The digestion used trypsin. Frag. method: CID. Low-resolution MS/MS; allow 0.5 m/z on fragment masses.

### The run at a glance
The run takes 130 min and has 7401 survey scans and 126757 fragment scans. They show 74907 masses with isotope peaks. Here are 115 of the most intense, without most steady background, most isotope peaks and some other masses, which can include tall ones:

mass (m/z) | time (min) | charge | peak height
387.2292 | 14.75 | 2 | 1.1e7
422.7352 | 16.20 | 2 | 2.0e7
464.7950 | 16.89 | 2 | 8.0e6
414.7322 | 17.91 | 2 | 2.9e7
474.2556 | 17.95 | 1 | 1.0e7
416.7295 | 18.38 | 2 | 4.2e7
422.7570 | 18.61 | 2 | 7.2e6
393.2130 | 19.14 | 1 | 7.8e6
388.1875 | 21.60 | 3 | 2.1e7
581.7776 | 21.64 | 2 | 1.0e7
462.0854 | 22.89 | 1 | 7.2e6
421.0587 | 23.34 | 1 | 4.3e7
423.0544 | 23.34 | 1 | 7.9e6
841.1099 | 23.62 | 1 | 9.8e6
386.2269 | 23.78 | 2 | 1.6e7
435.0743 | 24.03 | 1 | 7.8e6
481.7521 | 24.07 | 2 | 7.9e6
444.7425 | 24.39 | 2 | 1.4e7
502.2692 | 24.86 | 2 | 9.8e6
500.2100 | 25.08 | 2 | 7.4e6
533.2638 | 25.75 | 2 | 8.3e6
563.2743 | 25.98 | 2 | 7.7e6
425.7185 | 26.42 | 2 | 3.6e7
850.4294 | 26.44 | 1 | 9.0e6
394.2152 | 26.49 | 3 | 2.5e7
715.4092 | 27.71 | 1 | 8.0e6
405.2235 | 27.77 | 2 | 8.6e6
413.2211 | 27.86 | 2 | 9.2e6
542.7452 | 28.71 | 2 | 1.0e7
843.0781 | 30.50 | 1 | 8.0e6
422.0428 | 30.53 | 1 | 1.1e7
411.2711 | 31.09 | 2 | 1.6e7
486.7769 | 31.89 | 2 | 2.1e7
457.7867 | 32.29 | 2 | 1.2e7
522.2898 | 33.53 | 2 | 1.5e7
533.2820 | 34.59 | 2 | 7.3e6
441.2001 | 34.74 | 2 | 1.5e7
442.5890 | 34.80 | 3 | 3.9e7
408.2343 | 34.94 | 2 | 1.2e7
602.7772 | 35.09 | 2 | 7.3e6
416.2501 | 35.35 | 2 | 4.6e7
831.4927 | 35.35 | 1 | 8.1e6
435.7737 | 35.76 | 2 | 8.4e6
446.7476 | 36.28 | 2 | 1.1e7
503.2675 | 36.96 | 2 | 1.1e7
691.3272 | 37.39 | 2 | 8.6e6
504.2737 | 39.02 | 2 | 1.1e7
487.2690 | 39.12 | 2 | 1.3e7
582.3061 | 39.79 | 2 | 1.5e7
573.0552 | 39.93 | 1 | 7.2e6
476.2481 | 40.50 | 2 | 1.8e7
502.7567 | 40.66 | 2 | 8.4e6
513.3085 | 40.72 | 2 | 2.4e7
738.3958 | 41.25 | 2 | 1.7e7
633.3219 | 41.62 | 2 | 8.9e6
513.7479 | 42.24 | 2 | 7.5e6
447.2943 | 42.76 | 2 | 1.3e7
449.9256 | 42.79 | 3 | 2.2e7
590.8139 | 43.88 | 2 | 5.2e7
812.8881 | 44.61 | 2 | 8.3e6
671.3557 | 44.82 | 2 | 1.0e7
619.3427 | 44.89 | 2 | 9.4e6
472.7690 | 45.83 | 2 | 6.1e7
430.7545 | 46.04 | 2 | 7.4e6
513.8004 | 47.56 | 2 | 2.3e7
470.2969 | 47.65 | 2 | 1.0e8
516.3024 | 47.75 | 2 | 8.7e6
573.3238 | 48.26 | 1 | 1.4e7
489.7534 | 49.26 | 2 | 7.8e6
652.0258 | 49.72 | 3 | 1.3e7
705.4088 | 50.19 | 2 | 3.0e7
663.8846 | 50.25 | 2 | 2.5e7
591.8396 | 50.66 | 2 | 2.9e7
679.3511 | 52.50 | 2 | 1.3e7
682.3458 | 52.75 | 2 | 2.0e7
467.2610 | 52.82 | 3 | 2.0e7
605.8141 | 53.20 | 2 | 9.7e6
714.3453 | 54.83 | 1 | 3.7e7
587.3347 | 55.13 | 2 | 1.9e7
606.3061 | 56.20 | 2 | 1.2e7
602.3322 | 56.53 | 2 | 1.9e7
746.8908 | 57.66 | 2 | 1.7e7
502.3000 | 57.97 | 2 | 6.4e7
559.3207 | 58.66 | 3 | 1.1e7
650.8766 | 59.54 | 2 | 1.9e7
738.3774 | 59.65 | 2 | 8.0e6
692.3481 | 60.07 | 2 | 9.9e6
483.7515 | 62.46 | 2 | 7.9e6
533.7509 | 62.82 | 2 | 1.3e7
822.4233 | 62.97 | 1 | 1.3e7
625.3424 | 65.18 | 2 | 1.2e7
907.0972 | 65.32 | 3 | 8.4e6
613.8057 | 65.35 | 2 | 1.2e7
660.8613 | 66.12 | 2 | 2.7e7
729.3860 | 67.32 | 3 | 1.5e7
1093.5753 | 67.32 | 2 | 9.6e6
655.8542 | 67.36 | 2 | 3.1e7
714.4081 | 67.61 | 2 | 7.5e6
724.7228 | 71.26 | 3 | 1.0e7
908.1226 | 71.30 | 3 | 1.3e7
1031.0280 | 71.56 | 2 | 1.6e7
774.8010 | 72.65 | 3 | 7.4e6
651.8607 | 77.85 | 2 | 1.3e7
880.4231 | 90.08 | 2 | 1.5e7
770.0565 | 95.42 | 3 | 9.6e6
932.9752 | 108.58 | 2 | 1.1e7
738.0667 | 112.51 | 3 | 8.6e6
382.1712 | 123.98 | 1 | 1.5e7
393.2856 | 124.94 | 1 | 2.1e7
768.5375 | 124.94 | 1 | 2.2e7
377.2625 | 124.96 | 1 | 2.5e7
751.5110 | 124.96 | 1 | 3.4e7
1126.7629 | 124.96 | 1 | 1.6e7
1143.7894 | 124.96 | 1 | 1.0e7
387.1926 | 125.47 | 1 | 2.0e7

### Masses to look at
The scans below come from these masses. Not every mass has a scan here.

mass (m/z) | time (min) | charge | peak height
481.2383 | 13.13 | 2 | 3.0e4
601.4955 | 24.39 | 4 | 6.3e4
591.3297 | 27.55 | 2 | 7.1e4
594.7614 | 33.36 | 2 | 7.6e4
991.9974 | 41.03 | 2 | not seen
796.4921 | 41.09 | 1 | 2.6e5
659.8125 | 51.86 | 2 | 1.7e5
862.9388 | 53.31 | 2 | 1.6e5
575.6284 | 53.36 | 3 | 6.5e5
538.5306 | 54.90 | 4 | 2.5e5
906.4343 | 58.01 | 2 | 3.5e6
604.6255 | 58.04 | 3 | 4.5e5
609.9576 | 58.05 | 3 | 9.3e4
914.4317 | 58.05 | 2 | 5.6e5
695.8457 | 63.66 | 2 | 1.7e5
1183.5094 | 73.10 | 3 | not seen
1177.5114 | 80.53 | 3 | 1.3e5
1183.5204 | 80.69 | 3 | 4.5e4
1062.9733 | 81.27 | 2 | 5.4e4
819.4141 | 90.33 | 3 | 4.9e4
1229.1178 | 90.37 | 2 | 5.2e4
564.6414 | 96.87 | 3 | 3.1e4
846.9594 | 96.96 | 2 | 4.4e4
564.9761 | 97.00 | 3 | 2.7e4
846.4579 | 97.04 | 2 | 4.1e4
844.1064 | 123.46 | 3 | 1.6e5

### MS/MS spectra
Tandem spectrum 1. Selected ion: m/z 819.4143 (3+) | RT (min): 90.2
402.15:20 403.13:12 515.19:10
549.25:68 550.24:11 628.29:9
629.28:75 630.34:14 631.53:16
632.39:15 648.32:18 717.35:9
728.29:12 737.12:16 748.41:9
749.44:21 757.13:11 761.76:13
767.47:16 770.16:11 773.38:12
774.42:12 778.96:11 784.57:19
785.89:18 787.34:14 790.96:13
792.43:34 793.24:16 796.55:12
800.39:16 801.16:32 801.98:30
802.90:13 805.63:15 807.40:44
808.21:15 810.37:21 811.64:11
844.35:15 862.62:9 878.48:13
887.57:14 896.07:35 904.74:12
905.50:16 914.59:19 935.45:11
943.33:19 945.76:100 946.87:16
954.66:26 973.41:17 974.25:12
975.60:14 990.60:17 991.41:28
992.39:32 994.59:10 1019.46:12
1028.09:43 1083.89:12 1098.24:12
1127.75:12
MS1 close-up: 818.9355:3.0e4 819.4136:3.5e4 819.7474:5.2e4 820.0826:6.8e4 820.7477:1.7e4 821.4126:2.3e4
Interpreted peaks:
y4+: 402.15
y5+: 549.25
y5+ M+1: 550.24
b6+: 629.28
y6+: 648.32
y7+: 749.44
b7+: 792.43
b7+ M+1: 793.24
y8+: 878.48
b17-H2O++: 896.07
b8+: 905.50
y17++: 914.59
y9+: 935.45
b18++: 954.66
y10+: 992.39
b19++: 1028.09
Top candidate: IATVLMYLSDVEEGGETVFPSAK 90%

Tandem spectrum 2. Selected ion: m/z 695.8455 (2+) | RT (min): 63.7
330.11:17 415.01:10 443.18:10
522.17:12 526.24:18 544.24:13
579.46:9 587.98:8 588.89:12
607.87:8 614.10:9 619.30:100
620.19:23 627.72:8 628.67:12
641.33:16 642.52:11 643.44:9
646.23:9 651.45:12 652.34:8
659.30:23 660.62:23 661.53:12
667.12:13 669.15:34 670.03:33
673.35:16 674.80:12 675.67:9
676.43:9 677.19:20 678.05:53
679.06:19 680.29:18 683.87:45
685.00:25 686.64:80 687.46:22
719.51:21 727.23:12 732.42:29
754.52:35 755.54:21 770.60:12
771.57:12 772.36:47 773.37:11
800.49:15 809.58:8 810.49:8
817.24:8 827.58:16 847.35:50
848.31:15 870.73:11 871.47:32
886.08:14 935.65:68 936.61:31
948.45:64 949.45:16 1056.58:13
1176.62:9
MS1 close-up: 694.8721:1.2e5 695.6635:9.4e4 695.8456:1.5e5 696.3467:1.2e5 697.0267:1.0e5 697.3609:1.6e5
Interpreted peaks:
b3+: 330.11
b4+: 443.18
y4+: 522.17
b5-H2O+: 526.24
b5+: 544.24
y10++: 588.89
y5+: 619.30
y5+ M+1: 620.19
b6-H2O+: 641.33
b6+: 659.30
prec-H2O++: 686.64
y6+: 732.42
b7+: 772.36
b7+ M+1: 773.37
y7+: 847.35
y7+ M+1: 848.31
y8+: 948.45
y8+ M+1: 949.45
y10+: 1176.62
Top candidate: VDDLTDLPFAER 99%

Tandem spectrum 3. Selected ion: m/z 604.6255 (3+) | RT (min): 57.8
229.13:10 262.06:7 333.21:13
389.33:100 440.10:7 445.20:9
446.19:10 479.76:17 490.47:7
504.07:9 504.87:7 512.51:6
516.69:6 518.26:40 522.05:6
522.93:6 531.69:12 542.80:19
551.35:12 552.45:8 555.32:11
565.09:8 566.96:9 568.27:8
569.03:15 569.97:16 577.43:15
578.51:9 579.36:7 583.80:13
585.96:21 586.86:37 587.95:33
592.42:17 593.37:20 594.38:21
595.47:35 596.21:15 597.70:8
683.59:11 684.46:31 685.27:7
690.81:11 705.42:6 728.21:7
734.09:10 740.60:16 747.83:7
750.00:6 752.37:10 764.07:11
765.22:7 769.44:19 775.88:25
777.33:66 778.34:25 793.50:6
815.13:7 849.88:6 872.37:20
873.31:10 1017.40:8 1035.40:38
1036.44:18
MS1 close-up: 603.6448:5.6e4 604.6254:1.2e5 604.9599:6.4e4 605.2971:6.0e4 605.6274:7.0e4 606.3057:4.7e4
Interpreted peaks:
y2+: 262.06
y3+: 333.21
y7++: 389.33
b4+: 445.20
y4+: 446.19
b10++: 518.26
y10++: 542.80
b11++: 566.96
b12-H2O++: 593.37
y13++: 684.46
b7+: 728.21
b14++: 740.60
y14++: 750.00
b15++: 775.88
y7+: 777.33
y7+ M+1: 778.34
y16++: 849.88
b9+: 872.37
b9+ M+1: 873.31
b10-H2O+: 1017.40
b10+: 1035.40
b10+ M+1: 1036.44
Top candidate: LAEMPADSGYPAYLASR 99%

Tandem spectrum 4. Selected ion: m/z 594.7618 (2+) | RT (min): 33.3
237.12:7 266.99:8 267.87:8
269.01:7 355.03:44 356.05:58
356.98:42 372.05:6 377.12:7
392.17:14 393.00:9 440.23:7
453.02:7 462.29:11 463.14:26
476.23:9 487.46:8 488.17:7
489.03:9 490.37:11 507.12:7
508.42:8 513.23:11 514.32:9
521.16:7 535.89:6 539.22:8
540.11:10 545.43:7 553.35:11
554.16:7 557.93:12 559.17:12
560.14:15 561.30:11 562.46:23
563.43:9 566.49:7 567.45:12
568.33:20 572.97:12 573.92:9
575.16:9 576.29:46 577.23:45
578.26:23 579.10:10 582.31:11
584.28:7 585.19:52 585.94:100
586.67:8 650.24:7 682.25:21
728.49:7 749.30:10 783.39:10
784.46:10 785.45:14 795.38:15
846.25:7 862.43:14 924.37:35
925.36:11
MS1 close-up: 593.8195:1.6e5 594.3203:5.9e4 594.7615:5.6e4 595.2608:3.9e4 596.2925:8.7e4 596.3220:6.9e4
Interpreted peaks:
a2+: 237.12
y3+: 453.02
b4+: 507.12
y8++: 513.23
y4+: 568.33
prec-H2O++: 585.94
y5+: 682.25
y6+: 795.38
y7+: 924.37
y7+ M+1: 925.36
Top candidate: YTELNDYDR 99%

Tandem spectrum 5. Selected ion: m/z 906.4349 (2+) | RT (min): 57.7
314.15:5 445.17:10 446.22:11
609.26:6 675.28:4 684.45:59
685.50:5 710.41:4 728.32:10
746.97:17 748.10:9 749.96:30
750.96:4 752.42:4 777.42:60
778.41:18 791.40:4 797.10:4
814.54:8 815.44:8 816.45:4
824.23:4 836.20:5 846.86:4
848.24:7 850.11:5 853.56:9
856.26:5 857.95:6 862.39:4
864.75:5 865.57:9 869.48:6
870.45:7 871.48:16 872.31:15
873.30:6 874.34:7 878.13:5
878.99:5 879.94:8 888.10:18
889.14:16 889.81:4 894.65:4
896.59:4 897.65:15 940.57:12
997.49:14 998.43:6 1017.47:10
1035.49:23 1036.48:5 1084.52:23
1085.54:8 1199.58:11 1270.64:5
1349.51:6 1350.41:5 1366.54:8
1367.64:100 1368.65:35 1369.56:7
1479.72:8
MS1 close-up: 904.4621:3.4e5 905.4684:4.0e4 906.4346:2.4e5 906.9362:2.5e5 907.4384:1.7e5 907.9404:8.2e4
Same neutral mass as scan 3, in a different charge state and at about the same time. The peaks in common include scan 3's b4+, b7+, b10+, y4+, y7+, y13++, y14++ and y16++.
Interpreted peaks:
b3+: 314.15
b4+: 445.17
y4+: 446.22
y5+: 609.26
y13++: 684.45
b7-H2O+: 710.41
b7+: 728.32
y14++: 749.96
y7+: 777.42
y7+ M+1: 778.41
y15++: 814.54
y16++: 850.11
prec-H2O++: 897.65
y8+: 940.57
y9+: 997.49
y9+ M+1: 998.43
b10-H2O+: 1017.47
b10+: 1035.49
b10+ M+1: 1036.48
y10+: 1084.52
y10+ M+1: 1085.54
y11+: 1199.58
y12+: 1270.64
b13+: 1366.54
y13+: 1367.64
y13+ M+1: 1368.65
b14+: 1479.72
Top candidate: LAEMPADSGYPAYLASR 99%

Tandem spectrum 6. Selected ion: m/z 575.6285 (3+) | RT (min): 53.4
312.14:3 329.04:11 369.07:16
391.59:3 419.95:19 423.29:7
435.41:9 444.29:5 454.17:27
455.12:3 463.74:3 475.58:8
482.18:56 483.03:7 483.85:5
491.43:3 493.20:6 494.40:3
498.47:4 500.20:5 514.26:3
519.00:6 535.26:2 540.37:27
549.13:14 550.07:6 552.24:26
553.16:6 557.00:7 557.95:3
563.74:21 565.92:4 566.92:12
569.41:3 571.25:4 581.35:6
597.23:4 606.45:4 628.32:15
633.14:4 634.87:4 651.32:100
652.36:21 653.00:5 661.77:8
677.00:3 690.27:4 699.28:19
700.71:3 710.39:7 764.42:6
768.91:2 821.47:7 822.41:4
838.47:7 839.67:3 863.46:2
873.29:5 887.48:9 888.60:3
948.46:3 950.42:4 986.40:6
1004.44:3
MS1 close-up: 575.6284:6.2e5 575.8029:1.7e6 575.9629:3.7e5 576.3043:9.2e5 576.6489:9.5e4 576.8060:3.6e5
Interpreted peaks:
y3+: 329.04
y9++: 419.95
b8-H2O++: 435.41
y10-H2O++: 454.17
y5+: 514.26
b10-H2O++: 540.37
b10++: 549.13
y6+: 571.25
y7+: 628.32
b13++: 634.87
b6+: 699.28
y9+: 838.47
b8+: 887.48
b8+ M+1: 888.60
Top candidate: HVDFSLTSPLGGGQPGR 99%

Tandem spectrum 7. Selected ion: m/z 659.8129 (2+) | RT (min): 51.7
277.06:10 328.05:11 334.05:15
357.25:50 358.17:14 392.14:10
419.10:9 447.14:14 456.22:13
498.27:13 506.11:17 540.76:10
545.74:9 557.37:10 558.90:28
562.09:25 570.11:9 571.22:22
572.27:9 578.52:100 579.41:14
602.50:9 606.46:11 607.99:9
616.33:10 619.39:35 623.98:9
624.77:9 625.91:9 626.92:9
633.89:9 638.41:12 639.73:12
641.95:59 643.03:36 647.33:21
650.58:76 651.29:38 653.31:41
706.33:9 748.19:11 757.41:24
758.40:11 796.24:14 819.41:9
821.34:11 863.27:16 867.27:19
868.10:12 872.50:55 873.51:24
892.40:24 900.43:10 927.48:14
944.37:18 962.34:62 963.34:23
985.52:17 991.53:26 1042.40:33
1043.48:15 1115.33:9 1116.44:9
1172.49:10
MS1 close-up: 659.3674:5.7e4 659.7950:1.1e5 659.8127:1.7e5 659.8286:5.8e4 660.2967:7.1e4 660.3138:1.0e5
Interpreted peaks:
b3+: 334.05
y3+: 357.25
y3+ M+1: 358.17
a4+: 419.10
b4+: 447.14
y4+: 456.22
y10++: 558.90
b5+: 562.09
y5+: 571.22
y5+ M+1: 572.27
y11++: 616.33
b6+: 619.39
prec-H2O++: 650.58
b7+: 748.19
y7+: 757.41
y7+ M+1: 758.40
b8+: 863.27
y8+: 872.50
y8+ M+1: 873.51
b9-H2O+: 944.37
b9+: 962.34
b9+ M+1: 963.34
y9+: 985.52
y10+: 1116.44
b11+: 1172.49
Top candidate: SDMLDGEDVPLK 99%

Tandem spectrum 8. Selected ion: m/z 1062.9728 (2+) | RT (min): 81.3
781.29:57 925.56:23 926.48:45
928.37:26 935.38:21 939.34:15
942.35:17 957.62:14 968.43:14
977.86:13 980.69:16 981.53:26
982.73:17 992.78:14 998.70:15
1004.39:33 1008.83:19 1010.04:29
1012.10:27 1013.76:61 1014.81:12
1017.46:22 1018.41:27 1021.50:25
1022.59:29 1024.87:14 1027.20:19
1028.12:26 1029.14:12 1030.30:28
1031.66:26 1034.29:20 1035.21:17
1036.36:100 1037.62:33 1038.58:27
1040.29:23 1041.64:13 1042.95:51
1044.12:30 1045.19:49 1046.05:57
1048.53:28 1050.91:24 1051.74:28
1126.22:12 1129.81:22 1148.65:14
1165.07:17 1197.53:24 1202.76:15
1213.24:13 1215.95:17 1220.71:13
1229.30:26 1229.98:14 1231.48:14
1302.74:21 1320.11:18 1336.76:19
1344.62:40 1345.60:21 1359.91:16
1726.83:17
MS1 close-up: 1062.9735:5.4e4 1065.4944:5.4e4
Interpreted peaks:
y7+: 781.29
y8+: 928.37
b9-H2O+: 935.38
b10-H2O+: 1048.53
b11+: 1197.53
b12+: 1344.62
b12+ M+1: 1345.60
b16+: 1726.83
Top candidate: KFGGDTPYSIMFGPDIC[+57.0215]GY 45%

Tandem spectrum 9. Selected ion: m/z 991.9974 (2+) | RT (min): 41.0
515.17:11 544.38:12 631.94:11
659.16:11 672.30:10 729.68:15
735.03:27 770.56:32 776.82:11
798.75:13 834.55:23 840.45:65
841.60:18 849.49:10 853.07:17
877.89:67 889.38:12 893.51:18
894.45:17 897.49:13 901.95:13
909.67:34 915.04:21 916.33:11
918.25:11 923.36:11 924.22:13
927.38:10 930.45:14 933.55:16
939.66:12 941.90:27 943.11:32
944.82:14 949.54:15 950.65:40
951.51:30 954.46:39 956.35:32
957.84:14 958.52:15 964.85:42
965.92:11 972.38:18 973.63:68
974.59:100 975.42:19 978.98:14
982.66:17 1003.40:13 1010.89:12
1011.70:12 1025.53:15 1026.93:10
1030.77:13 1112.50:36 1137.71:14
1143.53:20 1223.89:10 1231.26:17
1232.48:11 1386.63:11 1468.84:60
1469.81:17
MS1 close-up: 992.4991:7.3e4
Interpreted peaks:
b5+: 515.17
y4+: 544.38
y5+: 672.30
y14++: 735.03
y15++: 770.56
y16++: 834.55
y7+: 840.45
y7+ M+1: 841.60
y17++: 877.89
a10+: 930.45
y8+: 954.46
b10+: 958.52
y9+: 1025.53
y10+: 1112.50
b12+: 1143.53
y14+: 1468.84
y14+ M+1: 1469.81
Top candidate: DISQAPSTASANPAQQQLR 99%

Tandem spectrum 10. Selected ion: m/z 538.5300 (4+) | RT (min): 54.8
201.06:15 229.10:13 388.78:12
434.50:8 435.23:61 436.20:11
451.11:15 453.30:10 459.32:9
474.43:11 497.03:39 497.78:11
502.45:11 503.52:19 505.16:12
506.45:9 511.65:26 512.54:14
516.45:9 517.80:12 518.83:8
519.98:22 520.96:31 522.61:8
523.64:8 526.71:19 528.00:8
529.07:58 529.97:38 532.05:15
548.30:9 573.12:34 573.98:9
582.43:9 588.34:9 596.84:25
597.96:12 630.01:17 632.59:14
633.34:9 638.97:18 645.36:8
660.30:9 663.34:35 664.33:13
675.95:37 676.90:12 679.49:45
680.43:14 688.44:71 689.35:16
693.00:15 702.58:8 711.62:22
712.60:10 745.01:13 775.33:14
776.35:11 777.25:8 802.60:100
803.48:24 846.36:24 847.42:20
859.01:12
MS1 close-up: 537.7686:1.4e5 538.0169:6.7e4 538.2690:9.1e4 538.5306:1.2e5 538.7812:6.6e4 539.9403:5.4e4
Interpreted peaks:
y3+ or b4+: 435.23
b14+++: 497.03
y4+: 548.30
y15+++ or b16+++: 573.12
b11++: 588.34
b12++: 638.97
y5-H2O+: 645.36
y5+: 663.34
y5+ M+1: 664.33
b13-H2O++: 679.49
b13++: 688.44
b7-H2O+: 702.58
b14++: 745.01
b15++: 802.60
y15++ or b16++: 859.01
Top candidate: LHAIVDAC[+57.0215]HSATVLDLPYR 90%

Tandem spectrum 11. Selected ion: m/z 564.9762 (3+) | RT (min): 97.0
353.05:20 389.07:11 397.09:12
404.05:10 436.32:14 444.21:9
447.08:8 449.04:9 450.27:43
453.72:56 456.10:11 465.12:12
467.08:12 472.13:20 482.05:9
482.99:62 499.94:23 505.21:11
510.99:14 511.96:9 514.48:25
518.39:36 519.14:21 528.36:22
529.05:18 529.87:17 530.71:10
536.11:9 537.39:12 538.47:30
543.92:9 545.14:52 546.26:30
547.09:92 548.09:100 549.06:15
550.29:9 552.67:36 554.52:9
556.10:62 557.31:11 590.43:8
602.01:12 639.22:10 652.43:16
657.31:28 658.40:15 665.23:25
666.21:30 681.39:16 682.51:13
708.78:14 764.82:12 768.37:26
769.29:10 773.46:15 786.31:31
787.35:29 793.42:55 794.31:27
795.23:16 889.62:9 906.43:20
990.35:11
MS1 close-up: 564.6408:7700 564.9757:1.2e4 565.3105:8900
Interpreted peaks:
y3+: 389.07
b8++: 450.27
y7++: 453.72
b9++: 514.48
y8++: 518.39
b11++: 652.43
b6+: 657.31
b6+ M+1: 658.40
y5+: 665.23
b12++: 708.78
b7-H2O+: 768.37
b7-H2O+ M+1: 769.29
b13++: 773.46
b7+: 786.31
y6+: 793.42
y6+ M+1: 794.31
y7+: 906.43
Top candidate: LSEILTEIQEFLEK isolated at M+1 99%

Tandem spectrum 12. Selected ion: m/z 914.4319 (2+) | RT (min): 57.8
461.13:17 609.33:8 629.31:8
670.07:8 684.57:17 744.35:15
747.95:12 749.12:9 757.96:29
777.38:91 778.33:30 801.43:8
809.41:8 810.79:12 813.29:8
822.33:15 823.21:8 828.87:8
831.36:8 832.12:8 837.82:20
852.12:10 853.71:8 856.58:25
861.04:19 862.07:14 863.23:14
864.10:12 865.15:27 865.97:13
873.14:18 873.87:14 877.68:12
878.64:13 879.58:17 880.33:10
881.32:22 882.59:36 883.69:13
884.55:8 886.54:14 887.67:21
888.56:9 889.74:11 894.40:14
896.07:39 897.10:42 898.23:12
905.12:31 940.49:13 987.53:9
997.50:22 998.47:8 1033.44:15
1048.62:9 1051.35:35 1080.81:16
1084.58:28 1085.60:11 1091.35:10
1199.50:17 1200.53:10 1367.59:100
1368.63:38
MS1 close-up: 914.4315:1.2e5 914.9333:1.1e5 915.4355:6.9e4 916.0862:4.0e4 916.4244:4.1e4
Against scan 5, this peptide measures about 15.99 Da heavier. Recurring here: scan 5's y5+, y7+, y8+, y9+, y10+, y11+ and y13+. Moved by the same mass, divided by the ion's charge: scan 5's b4+ to 461.13, b7+ to 744.35, b10+ to 1051.35, y14++ to 757.96, y15++ to 822.33.
Interpreted peaks:
b4+: 461.13
y5+: 609.33
b6+: 629.31
b7+: 744.35
y14++: 757.96
y7+: 777.38
y7+ M+1: 778.33
b8-H2O+: 813.29
y15++: 822.33
b8+: 831.36
prec-H2O++: 905.12
y8+: 940.49
y9+: 997.50
y9+ M+1: 998.47
b10-H2O+: 1033.44
b10+: 1051.35
y10+: 1084.58
y10+ M+1: 1085.60
y11+: 1199.50
y11+ M+1: 1200.53
y13+: 1367.59
y13+ M+1: 1368.63
Top candidate: LAEM[+15.9949]PADSGYPAYLASR 99%

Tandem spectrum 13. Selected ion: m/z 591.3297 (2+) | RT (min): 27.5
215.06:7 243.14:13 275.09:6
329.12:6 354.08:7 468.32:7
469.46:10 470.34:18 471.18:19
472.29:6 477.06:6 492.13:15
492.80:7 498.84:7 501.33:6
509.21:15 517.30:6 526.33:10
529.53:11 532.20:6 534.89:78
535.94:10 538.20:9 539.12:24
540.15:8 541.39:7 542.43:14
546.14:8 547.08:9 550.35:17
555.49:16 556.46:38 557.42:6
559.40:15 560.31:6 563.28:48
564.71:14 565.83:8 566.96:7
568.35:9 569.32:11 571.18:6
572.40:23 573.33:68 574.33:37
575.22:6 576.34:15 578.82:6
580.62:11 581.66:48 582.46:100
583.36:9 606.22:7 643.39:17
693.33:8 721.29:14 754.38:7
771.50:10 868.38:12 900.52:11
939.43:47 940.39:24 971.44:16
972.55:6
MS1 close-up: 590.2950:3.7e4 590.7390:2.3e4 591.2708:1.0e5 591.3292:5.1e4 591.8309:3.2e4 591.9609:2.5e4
Interpreted peaks:
y3+: 275.09
y5+: 471.18
y5+ M+1: 472.29
y11++: 534.89
b5+: 539.12
b5+ M+1: 540.15
y6+: 572.40
prec-H2O++: 582.46
y7+: 643.39
b7-H2O+: 693.33
y8-NH3+: 754.38
y8+: 771.50
y9+: 900.52
y10+: 971.44
y10+ M+1: 972.55
Top candidate: LPAEQATPVAGK 99%

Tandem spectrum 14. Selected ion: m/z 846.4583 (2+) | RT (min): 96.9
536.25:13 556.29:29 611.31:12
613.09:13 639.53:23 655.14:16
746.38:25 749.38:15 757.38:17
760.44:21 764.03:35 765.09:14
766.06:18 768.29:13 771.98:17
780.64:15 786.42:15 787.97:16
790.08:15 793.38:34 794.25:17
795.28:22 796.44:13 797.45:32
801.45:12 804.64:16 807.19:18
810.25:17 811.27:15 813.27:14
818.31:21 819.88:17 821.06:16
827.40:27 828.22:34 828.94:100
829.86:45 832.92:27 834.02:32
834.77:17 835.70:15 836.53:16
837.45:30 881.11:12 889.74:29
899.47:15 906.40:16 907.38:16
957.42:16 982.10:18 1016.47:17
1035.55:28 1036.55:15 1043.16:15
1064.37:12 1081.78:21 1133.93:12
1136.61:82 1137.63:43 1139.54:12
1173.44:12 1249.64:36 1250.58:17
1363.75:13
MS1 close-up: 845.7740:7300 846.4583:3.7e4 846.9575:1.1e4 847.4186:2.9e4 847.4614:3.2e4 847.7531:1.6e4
Interpreted peaks:
y4+: 536.25
b5+: 556.29
y12++: 746.38
b7+: 786.42
y13++: 790.08
y6+: 793.38
y6+ M+1: 794.25
prec-H2O++: 837.45
b8+: 899.47
y7+: 906.40
y8+: 1035.55
y8+ M+1: 1036.55
y9+: 1136.61
y9+ M+1: 1137.63
b10-NH3+: 1139.54
y10+: 1249.64
y10+ M+1: 1250.58
Top candidate: LSEILTEIQEFLEK 99%

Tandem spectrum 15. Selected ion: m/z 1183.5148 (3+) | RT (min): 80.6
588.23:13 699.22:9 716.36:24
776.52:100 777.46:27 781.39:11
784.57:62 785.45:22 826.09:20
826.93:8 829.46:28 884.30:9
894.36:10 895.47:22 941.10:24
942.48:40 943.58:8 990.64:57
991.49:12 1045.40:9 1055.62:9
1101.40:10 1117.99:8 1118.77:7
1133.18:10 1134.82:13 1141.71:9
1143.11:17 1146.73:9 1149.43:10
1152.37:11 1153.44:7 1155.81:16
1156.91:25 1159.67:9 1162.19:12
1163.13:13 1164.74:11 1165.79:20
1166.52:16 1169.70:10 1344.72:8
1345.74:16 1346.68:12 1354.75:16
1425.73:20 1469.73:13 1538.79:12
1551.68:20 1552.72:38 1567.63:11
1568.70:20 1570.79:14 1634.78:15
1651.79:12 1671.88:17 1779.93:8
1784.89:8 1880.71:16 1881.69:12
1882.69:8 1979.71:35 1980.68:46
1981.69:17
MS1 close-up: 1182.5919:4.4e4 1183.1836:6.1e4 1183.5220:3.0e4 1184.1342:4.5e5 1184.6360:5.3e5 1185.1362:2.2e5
Interpreted peaks:
y6+: 781.39
y13++: 784.57
b16++: 884.30
y7+: 894.36
b17++: 941.10
b18++: 990.64
y24++: 1425.73
y13+: 1567.63
y27++: 1568.70
y15+: 1779.93
b17+: 1880.71
b17+ M+1: 1881.69
b18+: 1979.71
b18+ M+1: 1980.68
Top candidate: LPAETGQDDDTGYDEC[+57.0215]IVPSDM[+15.9949]NLITDQDFR isolated at M+2 85%

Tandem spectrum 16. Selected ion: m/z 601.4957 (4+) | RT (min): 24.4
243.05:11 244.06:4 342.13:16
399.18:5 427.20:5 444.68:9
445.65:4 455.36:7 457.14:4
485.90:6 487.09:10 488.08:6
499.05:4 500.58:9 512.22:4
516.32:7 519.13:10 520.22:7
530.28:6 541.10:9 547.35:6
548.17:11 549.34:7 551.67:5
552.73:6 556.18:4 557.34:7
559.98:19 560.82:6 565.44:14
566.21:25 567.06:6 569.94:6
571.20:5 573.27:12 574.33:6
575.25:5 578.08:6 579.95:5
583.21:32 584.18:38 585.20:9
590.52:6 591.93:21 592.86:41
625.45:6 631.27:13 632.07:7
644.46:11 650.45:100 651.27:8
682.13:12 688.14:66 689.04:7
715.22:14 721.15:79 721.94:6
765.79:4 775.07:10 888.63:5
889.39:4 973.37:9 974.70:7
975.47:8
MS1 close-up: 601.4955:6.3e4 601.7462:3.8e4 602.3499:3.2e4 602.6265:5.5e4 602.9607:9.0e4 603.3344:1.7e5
Interpreted peaks:
b2+: 243.05
b3+: 342.13
b4+: 455.36
b5+: 512.22
y16+++: 592.86
b13++ or y17+++: 631.27
y18+++: 650.45
y5+: 682.13
y19+++: 688.14
y20+++: 721.15
y13++: 775.07
Top candidate: LEVIGN[+0.9840]GGNPDGHDDDDDHHHH 55%; else LEVIGNGGN[+0.9840]PDGHDDDDDHHHH 20%
Positional isomers that this scan does not fully resolve.

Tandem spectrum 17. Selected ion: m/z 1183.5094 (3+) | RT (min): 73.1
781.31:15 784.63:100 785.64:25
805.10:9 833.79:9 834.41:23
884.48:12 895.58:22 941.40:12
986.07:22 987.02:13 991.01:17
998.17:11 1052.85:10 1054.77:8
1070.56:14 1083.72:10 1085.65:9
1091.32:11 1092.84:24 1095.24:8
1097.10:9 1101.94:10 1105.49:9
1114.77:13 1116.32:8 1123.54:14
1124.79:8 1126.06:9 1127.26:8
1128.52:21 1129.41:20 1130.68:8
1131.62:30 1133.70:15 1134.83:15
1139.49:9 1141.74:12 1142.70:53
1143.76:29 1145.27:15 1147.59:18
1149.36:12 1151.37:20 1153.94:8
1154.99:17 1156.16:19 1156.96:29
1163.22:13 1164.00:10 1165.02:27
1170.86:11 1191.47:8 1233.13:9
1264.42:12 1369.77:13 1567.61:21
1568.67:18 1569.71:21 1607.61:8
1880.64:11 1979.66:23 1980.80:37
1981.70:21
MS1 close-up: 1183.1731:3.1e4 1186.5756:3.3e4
Interpreted peaks:
y6+: 781.31
y13++: 784.63
y14++: 833.79
b16++: 884.48
y18++: 1092.84
y13+: 1567.61
b15+: 1607.61
b17+: 1880.64
b18+: 1979.66
Top candidate: LPAETGQDDDTGYDEC[+57.0215]IVPSDM[+15.9949]NLITDQDFR isolated at M+2 45%; else LPAETGQDDDTGYDEC[+57.0215]IVPSDM[+15.9949]N[+0.9840]LITDQDFR isolated at M+1 10%
A deamidated peptide is hard to tell from a heavier isotope of the unmodified one.

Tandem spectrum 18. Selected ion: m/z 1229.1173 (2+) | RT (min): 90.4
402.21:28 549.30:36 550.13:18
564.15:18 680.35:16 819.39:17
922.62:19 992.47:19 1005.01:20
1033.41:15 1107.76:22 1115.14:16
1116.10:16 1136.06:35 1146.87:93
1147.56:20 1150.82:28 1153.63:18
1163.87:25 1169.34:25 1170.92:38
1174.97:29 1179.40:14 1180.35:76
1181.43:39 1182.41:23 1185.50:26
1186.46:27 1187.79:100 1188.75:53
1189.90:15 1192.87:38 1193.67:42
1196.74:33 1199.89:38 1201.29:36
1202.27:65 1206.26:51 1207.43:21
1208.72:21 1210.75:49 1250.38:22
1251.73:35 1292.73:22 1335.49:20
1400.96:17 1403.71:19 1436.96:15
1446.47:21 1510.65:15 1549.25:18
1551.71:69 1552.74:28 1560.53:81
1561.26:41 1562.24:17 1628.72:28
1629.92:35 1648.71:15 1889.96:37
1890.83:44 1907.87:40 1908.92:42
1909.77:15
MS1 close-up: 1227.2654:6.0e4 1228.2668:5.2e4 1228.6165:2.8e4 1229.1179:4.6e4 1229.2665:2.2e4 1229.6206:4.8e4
Interpreted peaks:
y4+: 402.21
y5+: 549.30
y10+ or b9+: 992.47
b10+: 1107.76
y12+: 1250.38
b12+: 1335.49
y15+: 1551.71
y15+ M+1: 1552.74
b18-H2O+: 1889.96
b18-H2O+ M+1: 1890.83
b18+: 1907.87
b18+ M+1: 1908.92
Top candidate: IATVLMYLSDVEEGGETVFPSAK isolated at M+1 90%

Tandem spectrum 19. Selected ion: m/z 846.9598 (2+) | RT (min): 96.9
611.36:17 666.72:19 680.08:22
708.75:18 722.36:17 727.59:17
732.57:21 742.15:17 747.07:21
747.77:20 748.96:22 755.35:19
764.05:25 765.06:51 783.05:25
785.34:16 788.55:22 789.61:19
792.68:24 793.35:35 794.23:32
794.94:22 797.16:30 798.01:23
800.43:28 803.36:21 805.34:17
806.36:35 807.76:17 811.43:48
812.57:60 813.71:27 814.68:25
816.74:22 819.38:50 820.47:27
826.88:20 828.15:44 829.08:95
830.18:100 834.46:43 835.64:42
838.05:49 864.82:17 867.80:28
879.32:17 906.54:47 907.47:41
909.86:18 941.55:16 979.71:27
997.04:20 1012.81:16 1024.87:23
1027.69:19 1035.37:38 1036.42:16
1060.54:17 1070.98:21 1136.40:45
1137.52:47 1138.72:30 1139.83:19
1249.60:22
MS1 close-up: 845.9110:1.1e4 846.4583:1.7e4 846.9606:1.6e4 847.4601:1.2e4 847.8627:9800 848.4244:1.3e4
Interpreted peaks:
y6+: 793.35
y7+: 906.54
y8+: 1035.37
y8+ M+1: 1036.42
y9+: 1136.40
y10+: 1249.60
Top candidate: LSEILTEIQEFLEK isolated at M+1 85%

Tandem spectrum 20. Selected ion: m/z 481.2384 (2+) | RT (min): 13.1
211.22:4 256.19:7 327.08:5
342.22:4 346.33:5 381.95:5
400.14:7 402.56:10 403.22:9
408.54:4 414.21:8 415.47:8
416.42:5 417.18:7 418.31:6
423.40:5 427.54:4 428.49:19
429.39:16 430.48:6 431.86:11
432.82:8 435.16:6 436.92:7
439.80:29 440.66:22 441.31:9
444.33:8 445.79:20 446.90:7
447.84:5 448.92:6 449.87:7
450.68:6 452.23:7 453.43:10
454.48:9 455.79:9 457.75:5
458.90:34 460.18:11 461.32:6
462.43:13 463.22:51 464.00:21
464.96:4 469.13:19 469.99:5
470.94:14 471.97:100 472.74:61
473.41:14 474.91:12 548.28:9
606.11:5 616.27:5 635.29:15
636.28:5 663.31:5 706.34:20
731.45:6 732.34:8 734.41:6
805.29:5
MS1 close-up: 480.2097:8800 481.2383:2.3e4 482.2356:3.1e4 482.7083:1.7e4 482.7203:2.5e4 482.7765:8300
Interpreted peaks:
b3+: 256.19
b4+: 327.08
y4+: 346.33
y9++: 403.22
b5+: 414.21
prec-H2O++: 471.97
y6+: 548.28
b7+: 616.27
y7+: 635.29
y7+ M+1: 636.28
y8+: 706.34
y9+: 805.29
Top candidate: GVVASSDGGGR 99%

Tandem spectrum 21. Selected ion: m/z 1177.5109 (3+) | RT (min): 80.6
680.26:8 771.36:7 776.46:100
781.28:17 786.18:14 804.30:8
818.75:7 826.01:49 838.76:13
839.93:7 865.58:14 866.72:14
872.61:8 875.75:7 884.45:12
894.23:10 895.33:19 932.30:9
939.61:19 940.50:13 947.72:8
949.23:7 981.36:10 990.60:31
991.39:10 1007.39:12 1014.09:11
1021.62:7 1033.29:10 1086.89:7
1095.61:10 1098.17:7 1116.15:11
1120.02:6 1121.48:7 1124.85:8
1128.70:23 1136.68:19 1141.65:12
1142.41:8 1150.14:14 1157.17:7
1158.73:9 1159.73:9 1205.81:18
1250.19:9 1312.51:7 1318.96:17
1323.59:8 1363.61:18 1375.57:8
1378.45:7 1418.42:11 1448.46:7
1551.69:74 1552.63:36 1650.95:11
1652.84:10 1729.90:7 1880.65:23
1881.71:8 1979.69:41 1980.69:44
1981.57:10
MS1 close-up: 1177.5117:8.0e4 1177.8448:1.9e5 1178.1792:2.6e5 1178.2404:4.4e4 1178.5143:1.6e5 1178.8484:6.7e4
Interpreted peaks:
y13++: 776.46
y6+: 781.28
b15++: 804.30
y14++: 826.01
b16++: 884.45
y7+: 894.23
b17-H2O++ or b17-NH3++: 932.30
b18-H2O++: 981.36
b18++: 990.60
y8+: 1007.39
y9+: 1121.48
y19-H2O++: 1157.17
b22++: 1205.81
b24++: 1318.96
b13+: 1363.61
b25++: 1375.57
y13+: 1551.69
y13+ M+1: 1552.63
b17+: 1880.65
b17+ M+1: 1881.71
b18+: 1979.69
b18+ M+1: 1980.69
Top candidate: LPAETGQDDDTGYDEC[+57.0215]IVPSDMNLITDQDFR 90%

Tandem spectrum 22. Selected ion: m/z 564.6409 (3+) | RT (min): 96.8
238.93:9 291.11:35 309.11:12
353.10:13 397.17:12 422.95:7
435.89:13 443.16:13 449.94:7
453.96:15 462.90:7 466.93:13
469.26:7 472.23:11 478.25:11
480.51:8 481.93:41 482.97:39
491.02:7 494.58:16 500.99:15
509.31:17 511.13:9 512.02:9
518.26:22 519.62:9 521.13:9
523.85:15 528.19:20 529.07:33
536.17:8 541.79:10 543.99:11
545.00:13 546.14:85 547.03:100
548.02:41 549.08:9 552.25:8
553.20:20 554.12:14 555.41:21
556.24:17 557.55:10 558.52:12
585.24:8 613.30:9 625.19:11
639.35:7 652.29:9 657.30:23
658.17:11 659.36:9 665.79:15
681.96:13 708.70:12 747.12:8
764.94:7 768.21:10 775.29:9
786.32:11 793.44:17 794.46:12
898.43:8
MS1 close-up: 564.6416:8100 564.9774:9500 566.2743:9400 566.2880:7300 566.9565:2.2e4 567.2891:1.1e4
Same neutral mass as scan 14, at another charge and at about the same time. Shared peaks include scan 14's b7+, y4+ and y6+.
Interpreted peaks:
y6++: 397.17
b4+: 443.16
y7++: 453.96
y8++ or y4-H2O+: 518.26
y4+: 536.17
y10++: 625.19
b6-H2O+: 639.35
b11++: 652.29
b6+: 657.30
b6+ M+1: 658.17
y11++: 681.96
y6-H2O+: 775.29
b7+: 786.32
y6+: 793.44
Top candidate: LSEILTEIQEFLEK 99%

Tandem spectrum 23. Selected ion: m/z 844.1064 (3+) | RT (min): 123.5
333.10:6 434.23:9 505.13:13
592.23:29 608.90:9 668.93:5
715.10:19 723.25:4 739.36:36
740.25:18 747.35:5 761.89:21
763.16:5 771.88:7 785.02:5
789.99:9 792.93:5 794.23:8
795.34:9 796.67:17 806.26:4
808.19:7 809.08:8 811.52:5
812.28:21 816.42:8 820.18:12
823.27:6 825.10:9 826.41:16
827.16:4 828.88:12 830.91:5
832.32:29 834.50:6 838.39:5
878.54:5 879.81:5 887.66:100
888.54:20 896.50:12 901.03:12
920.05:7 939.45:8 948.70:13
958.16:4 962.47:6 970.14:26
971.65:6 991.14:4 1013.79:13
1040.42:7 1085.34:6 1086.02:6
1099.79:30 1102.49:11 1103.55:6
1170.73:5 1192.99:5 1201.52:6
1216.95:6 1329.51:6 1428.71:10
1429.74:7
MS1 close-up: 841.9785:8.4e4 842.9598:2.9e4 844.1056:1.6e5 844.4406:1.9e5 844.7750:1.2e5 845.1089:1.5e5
Interpreted peaks:
y3+: 333.10
y4+: 434.23
y5+: 505.13
y6+: 592.23
b13++: 608.90
b15++: 715.10
y7+: 739.36
y7+ M+1: 740.25
b16++: 796.67
b9+: 812.28
b18-H2O++: 887.66
b18++: 896.50
y9+: 939.45
b19++: 970.14
b20++: 1013.79
b22++: 1099.79
y10+: 1102.49
y10+ M+1: 1103.55
y11+: 1201.52
b14+: 1329.51
b15+: 1428.71
b15+ M+1: 1429.74
Top candidate: GDGLGAEIVGTFVLVYTVFSATDAK 99%

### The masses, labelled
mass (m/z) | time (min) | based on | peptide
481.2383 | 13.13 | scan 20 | GVVASSDGGGR
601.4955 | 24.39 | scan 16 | LEVIGN[+0.9840]GGNPDGHDDDDDHHHH (uncertain)
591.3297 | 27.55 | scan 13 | LPAEQATPVAGK
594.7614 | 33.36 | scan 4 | YTELNDYDR
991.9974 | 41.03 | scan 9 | DISQAPSTASANPAQQQLR
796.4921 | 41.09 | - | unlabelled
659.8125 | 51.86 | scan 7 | SDMLDGEDVPLK
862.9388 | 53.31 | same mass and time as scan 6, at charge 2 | HVDFSLTSPLGGGQPGR
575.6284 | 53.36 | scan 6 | HVDFSLTSPLGGGQPGR
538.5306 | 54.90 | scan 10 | LHAIVDAC[+57.0215]HSATVLDLPYR
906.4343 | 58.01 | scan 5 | LAEMPADSGYPAYLASR
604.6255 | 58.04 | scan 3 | LAEMPADSGYPAYLASR
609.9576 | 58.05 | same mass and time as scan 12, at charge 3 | LAEM[+15.9949]PADSGYPAYLASR
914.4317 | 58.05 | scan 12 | LAEM[+15.9949]PADSGYPAYLASR
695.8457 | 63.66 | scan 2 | VDDLTDLPFAER
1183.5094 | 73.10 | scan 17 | LPAETGQDDDTGYDEC[+57.0215]IVPSDM[+15.9949]NLITDQDFR isolated at M+2 (only a guess)
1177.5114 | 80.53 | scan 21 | LPAETGQDDDTGYDEC[+57.0215]IVPSDMNLITDQDFR
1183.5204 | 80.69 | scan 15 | LPAETGQDDDTGYDEC[+57.0215]IVPSDM[+15.9949]NLITDQDFR isolated at M+2
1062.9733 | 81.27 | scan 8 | KFGGDTPYSIMFGPDIC[+57.0215]GY (only a guess)
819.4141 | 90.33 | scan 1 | IATVLMYLSDVEEGGETVFPSAK
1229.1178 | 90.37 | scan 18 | IATVLMYLSDVEEGGETVFPSAK isolated at M+1
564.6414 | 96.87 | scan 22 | LSEILTEIQEFLEK
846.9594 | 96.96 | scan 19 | LSEILTEIQEFLEK isolated at M+1
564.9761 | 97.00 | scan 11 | LSEILTEIQEFLEK isolated at M+1
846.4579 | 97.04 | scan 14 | LSEILTEIQEFLEK
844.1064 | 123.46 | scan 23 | GDGLGAEIVGTFVLVYTVFSATDAK